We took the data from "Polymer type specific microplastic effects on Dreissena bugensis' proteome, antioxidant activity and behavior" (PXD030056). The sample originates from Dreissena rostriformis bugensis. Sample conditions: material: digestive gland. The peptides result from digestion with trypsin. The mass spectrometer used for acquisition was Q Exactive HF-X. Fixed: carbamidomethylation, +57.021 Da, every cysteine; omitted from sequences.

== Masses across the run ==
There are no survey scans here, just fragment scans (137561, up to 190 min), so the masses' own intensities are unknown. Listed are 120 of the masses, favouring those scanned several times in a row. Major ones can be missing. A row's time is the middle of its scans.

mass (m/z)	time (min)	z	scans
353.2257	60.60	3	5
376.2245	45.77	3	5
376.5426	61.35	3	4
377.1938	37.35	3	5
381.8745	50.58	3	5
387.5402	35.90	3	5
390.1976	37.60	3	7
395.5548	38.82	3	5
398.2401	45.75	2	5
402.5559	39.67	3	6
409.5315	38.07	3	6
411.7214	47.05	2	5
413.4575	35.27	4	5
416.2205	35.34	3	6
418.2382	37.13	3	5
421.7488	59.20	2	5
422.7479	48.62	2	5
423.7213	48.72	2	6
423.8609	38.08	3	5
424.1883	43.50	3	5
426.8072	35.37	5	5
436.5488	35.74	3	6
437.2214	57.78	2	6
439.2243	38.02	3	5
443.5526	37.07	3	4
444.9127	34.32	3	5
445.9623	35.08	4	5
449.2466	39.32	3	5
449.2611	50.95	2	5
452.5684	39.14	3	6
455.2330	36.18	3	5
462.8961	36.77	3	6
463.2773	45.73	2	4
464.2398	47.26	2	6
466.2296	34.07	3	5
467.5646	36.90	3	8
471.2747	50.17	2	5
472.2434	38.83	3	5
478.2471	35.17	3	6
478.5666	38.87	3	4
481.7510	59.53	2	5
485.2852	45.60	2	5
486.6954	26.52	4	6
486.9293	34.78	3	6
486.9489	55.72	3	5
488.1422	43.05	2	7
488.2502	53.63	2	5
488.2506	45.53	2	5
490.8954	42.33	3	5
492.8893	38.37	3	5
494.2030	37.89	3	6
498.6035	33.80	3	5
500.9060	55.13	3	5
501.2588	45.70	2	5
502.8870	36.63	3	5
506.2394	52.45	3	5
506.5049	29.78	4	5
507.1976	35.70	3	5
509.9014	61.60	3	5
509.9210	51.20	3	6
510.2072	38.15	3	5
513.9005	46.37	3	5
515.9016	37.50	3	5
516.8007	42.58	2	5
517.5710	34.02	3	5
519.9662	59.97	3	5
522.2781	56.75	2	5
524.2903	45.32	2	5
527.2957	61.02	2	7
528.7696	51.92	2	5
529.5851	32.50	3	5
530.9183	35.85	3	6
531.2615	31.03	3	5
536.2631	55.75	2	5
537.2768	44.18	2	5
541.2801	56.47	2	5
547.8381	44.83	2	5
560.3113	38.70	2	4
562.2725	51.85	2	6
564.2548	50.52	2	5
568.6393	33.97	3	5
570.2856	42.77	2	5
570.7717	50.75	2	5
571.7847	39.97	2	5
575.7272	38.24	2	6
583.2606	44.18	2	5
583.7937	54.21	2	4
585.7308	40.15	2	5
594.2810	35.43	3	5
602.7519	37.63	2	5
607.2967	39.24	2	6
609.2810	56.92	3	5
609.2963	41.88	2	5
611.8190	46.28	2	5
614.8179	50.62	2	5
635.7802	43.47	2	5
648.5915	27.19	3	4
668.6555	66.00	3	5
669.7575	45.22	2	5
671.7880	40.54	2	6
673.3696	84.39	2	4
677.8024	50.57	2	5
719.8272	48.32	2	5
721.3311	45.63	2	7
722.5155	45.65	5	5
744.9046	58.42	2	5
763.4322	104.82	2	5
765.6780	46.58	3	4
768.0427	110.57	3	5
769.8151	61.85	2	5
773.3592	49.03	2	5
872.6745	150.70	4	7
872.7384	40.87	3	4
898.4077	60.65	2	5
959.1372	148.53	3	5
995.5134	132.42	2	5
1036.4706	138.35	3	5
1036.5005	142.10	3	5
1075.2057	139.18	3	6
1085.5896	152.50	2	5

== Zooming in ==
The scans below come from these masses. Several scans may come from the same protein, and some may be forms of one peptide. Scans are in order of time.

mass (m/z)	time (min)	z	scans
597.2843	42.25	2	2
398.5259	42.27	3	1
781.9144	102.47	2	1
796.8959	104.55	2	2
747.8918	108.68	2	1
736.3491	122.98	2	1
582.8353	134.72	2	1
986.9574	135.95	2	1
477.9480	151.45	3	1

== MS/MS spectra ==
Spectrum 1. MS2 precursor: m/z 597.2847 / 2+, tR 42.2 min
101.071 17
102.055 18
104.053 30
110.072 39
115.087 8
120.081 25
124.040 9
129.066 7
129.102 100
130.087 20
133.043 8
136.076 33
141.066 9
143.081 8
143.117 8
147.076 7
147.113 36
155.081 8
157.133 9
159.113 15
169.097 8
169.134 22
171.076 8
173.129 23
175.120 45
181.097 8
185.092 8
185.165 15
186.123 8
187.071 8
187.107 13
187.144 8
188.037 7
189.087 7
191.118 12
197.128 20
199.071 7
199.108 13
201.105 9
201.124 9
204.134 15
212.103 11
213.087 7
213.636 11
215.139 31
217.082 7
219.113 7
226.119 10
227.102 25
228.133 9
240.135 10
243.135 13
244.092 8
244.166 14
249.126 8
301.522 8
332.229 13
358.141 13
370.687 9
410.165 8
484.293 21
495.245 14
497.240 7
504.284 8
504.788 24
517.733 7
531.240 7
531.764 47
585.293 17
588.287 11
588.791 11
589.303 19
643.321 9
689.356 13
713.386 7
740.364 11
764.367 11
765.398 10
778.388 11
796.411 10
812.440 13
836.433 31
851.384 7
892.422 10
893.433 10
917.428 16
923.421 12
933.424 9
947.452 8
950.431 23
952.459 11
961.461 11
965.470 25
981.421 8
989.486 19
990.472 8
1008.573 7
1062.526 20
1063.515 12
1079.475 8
ID: MPEFNAGDKGK
How sure: 99%
Identified fragments: 129.102 y1-H2O, 531.764 y10++, 147.113 y1, 836.433 y8, 104.053 Imm-M, 120.081 Imm-F, 965.470 y9, 1062.526 y10, 130.087 y1-NH3, 102.055 Imm-E, 204.134 y2, 187.107 y2-NH3, 332.229 y3, 358.141 b3, 689.356 y7, 588.791 parent-H2O++ isotope, 588.287 parent-H2O++, 201.105 a2, 186.123 y2-H2O, 244.092 internal AGD, 947.452 y9-H2O, 504.284 y5

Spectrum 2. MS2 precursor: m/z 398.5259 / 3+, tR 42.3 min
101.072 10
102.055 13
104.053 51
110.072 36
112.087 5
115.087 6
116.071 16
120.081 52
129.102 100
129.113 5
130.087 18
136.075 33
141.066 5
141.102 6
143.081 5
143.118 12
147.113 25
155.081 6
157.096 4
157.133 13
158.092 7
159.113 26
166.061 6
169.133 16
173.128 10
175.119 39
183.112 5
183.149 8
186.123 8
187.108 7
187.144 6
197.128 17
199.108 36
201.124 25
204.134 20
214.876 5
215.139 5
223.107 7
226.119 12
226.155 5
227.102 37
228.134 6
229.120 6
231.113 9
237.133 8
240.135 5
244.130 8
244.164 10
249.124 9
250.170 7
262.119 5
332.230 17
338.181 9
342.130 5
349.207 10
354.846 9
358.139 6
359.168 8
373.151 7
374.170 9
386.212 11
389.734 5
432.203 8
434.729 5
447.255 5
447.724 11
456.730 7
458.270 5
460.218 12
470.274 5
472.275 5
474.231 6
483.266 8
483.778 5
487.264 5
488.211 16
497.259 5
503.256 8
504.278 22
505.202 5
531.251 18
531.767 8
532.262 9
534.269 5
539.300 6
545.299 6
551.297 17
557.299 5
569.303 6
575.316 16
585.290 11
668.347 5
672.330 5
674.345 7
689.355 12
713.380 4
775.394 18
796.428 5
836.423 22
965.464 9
The same neutral mass as scan 1, in a different charge state and at about the same time. Shared peaks include that scan's y1, y2, y3, y5, y7, y8, y9 and y10++.
ID: MPEFNAGDKGK
How sure: 99%
Identified fragments: 129.102 y1-H2O, 120.081 Imm-F, 104.053 Imm-M, 147.113 y1, 504.278 y5, 836.423 y8, 204.134 y2, 130.087 y1-NH3, 332.230 y3, 575.316 y6, 488.211 internal PEFN, 102.055 Imm-E, 689.355 y7, 374.170 internal PEF, 354.846 y10+++, 965.464 y9, 244.130 y5-NH3++, 186.123 y2-H2O, 531.767 y10++, 187.108 y2-NH3, 474.231 y9-H2O++, 358.139 b3, 447.255 y4, 557.299 y6-H2O, 672.330 y7-NH3

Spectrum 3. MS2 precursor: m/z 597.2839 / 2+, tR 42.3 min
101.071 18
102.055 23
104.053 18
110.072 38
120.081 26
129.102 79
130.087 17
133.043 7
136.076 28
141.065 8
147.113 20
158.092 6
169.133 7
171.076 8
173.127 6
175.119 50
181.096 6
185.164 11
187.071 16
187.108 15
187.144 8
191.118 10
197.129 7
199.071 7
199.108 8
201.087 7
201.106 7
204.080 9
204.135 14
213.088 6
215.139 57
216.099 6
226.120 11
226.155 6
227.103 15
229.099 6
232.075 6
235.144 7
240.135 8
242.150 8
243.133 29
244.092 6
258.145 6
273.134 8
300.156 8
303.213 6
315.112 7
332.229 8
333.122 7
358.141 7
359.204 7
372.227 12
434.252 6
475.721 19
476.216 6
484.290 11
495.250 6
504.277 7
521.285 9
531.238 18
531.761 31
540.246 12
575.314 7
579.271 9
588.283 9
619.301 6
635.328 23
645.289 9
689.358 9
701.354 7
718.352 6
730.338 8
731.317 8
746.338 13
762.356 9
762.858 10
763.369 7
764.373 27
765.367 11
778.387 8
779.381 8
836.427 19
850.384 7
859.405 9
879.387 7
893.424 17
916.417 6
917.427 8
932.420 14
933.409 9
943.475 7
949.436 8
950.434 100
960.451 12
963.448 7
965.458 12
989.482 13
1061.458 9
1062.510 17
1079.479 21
Same precursor as scan 1 and at about the same time. Recurring here: scan 1's y2, y3, y5, y7, y8, y9, y10 and y10++.
ID: MPEFNAGDKGK
How sure: 99%
Identified fragments: 129.102 y1-H2O, 531.761 y10++, 120.081 Imm-F, 102.055 Imm-E, 147.113 y1, 836.427 y8, 104.053 Imm-M, 1062.510 y10, 130.087 y1-NH3, 187.108 y2-NH3, 204.135 y2, 965.458 y9, 689.358 y7, 588.283 parent-H2O++, 332.229 y3, 201.106 a2, 575.314 y6, 358.141 b3, 504.277 y5, 229.099 b2

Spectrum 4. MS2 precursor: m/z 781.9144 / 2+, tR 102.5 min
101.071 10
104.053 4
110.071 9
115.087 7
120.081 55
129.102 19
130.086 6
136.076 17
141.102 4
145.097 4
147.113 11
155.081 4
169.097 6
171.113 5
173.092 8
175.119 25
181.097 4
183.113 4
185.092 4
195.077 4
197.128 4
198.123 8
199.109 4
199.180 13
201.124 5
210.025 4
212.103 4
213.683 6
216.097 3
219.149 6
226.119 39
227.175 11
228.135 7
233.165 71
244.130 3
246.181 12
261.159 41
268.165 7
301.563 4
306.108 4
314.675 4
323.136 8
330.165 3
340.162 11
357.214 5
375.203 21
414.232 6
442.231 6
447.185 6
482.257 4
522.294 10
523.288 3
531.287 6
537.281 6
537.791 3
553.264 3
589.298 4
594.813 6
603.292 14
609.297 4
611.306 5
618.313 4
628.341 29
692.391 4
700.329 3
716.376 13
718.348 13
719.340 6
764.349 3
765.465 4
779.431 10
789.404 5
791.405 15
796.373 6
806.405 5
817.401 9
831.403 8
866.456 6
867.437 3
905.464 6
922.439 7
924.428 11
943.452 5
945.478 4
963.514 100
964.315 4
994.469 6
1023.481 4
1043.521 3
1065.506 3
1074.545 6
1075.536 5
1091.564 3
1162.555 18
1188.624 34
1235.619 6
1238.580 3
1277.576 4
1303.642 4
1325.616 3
ID: FINPQPSSGLFEVK
How sure: 99%
Identified fragments: 963.514 y9, 233.165 a2, 120.081 Imm-F, 261.159 b2, 226.119 internal PQ, 1188.624 b11, 375.203 b3, 129.102 y1-H2O, 246.181 y2, 340.162 internal NPQ, 147.113 y1, 101.071 Imm-Q, 779.431 y7, 522.294 y4, 198.123 internal PQ-CO, 228.135 internal IN, 442.231 internal PSSGL, 594.813 y11++, 537.281 y10-H2O++, 1074.545 y10-NH3, 130.086 y1-NH3, 866.456 y8, 171.113 internal GL, 357.214 y3-H2O, 589.298 internal PSSGLF, 185.092 internal PS, 692.391 y6, 212.103 internal NP, 482.257 y9++, 1091.564 y10

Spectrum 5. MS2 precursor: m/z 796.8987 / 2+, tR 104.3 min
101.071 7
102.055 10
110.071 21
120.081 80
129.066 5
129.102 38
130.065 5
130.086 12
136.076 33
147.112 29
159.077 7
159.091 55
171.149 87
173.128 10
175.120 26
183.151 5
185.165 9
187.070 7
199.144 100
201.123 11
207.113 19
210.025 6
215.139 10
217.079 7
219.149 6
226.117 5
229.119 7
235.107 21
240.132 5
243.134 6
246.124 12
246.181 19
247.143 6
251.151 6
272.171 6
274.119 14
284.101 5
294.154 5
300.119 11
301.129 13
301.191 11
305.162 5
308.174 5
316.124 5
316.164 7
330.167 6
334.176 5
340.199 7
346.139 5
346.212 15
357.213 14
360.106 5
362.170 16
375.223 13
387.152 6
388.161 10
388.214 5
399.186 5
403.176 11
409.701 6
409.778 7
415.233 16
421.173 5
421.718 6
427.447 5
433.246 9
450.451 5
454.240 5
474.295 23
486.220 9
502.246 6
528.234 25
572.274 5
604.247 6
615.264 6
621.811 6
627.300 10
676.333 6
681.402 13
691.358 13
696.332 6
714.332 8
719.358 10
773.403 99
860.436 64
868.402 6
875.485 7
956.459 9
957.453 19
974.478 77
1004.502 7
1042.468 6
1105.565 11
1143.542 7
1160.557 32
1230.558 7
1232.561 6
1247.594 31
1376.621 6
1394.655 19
ID: VVFSWNSPSDVEVK
How sure: 99%
Identified fragments: 199.144 b2, 773.403 y7, 171.149 a2, 120.081 Imm-F, 974.478 y9, 860.436 y8, 159.091 Imm-W, 129.102 y1-H2O, 1160.557 y10, 1247.594 y11, 147.112 y1, 474.295 y4, 235.107 internal FS, 957.453 y9-NH3, 1394.655 y12, 207.113 internal FS-CO, 246.181 y2, 415.233 b4-H2O, 346.212 b3, 274.119 internal SW, 357.213 y3-H2O, 375.223 y3, 301.129 internal WN, 130.086 y1-NH3, 246.124 internal SW-CO, 201.123 internal VE-CO, 300.119 internal PSD, 388.161 internal SWN, 102.055 Imm-E, 627.300 internal PSDVEV, 433.246 b4, 1230.558 y11-NH3, 316.164 internal VFS-H2O, 229.119 internal VE, 247.143 internal VF, 387.152 internal SPSD, 219.149 internal VF-CO, 421.718 y8-H2O++, 334.176 internal VFS, 572.274 y10-NH3++, 399.186 internal PSDV

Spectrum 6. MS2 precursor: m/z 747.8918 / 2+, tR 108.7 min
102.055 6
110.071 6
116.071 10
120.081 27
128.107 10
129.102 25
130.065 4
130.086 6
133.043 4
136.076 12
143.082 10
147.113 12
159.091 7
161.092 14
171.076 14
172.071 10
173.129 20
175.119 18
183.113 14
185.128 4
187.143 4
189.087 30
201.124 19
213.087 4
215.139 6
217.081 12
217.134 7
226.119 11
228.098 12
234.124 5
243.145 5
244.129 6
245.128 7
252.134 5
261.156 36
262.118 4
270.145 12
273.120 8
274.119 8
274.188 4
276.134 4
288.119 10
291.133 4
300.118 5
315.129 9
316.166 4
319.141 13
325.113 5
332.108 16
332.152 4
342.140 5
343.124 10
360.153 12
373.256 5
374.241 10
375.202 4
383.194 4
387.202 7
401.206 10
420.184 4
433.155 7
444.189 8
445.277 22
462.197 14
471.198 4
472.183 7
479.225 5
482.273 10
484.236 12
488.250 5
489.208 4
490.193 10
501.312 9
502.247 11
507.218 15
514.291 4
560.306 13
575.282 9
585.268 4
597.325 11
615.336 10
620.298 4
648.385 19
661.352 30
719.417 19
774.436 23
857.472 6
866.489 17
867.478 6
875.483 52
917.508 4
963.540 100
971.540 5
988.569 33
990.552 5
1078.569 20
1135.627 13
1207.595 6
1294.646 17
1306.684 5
ID: none found

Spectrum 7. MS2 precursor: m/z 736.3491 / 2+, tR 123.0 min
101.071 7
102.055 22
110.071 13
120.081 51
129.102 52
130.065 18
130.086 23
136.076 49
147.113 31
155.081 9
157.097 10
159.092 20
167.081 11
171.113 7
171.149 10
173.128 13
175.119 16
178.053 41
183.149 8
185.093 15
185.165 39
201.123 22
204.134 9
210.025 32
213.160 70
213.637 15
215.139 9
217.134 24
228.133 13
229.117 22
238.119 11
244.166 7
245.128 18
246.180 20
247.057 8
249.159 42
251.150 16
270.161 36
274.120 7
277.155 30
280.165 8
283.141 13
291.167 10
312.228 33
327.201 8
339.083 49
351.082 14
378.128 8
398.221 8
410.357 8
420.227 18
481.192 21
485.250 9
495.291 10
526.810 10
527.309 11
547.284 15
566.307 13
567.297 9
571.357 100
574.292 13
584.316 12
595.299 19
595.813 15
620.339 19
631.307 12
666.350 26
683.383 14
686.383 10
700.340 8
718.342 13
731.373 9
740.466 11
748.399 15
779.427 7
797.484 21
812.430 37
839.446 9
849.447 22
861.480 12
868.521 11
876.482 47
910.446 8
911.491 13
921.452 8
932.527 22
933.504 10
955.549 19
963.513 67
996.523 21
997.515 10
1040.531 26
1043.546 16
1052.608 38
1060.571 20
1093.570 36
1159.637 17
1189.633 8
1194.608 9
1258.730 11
ID: unassigned
Several fragments fit a peptide of similar m/z: YLTPFYDPSVLR [z=2] - 175.119 y1, 277.155 b2, 571.357 y5, 686.383 y6, 849.447 y7, 1093.570 y9, 1194.608 y10

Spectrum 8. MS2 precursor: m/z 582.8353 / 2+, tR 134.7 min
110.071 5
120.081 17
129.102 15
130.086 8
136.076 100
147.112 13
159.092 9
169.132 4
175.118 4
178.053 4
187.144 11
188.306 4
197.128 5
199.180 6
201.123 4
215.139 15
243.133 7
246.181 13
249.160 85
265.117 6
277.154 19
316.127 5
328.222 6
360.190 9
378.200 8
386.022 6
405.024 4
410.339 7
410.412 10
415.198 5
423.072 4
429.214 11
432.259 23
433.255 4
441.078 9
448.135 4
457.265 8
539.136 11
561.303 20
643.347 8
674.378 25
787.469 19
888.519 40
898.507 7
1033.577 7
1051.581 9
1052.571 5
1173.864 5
ID: LYTLLEWVK
How sure: 99%
Identified fragments: 136.076 Imm-Y, 249.160 a2, 888.519 y7, 432.259 y3, 561.303 y4, 787.469 y6, 277.154 b2, 215.139 internal TL, 129.102 y1-H2O, 147.112 y1, 246.181 y2, 187.144 internal TL-CO, 429.214 internal LEW, 360.190 b3-H2O, 1051.581 y8, 159.092 Imm-W, 457.265 internal TLLE, 378.200 b3, 130.086 y1-NH3, 243.133 internal LE, 1033.577 y8-H2O, 265.117 internal YT, 328.222 internal TLL, 415.198 internal EWV, 197.128 internal TL-H2O, 316.127 internal EW

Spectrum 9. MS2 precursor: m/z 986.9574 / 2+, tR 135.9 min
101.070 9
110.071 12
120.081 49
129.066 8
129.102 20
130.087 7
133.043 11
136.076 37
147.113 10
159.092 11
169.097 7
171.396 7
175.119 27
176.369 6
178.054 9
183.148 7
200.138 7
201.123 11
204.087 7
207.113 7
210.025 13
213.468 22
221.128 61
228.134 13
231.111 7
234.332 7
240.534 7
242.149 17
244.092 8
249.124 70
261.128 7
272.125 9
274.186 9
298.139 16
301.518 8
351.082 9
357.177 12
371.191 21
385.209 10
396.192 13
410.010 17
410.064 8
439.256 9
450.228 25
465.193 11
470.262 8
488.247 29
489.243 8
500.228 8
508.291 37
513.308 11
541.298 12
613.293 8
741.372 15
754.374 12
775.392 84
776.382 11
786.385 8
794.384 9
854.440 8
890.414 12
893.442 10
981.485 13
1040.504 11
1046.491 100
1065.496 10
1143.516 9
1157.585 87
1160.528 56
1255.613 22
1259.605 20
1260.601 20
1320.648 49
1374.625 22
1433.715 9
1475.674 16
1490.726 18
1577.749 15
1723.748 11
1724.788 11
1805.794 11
ID: TFFTTDVNPYYDSFVR via the M+1 peak
How sure: 99%
Identified fragments: 1046.491 y8, 249.124 b2, 221.128 a2, 1160.528 y9, 120.081 Imm-F, 136.076 Imm-Y, 508.291 y4, 175.119 y1, 1374.625 y11, 1259.605 y10, 1260.601 y10 isotope, 1475.674 y12, 396.192 b3, 794.384 b7-H2O, 274.186 y2, 1143.516 y9-NH3, 786.385 y6, 231.111 b2-H2O

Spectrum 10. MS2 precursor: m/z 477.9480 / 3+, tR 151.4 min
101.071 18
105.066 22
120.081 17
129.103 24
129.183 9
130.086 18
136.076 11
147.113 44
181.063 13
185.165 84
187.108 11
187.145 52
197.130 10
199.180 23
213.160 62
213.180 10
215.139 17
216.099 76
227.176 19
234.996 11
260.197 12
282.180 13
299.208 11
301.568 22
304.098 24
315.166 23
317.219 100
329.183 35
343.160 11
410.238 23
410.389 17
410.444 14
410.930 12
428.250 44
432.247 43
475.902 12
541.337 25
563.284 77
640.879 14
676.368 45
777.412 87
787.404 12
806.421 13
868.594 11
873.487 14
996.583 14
ID: not identified

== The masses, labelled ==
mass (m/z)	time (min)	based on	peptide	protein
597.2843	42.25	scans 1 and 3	MPEFNAGDKGK	leucine--tRNA ligase (A0A9D4KH66)
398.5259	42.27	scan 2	MPEFNAGDKGK	leucine--tRNA ligase (A0A9D4KH66)
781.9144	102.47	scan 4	FINPQPSSGLFEVK	leucine--tRNA ligase (A0A9D4KH66)
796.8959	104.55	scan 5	VVFSWNSPSDVEVK	leucine--tRNA ligase (A0A9D4KH66)
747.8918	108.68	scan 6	not assigned	-
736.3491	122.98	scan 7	not assigned	-
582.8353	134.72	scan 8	LYTLLEWVK	leucine--tRNA ligase (A0A9D4KH66)
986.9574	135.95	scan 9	TFFTTDVNPYYDSFVR via the M+1 peak	leucine--tRNA ligase (A0A9D4KH66)
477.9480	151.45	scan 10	not assigned	-

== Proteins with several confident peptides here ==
- Scans 1, 2, 3, 4, 5, 8 and 9: 5 peptides of leucine--tRNA ligase (DPMN_112863, A0A9D4KH66, Dreissena polymorpha). These scans cover residues 203-218, 766-774, 1065-1078, 1122-1132 and 1139-1152 of its 1170 residues.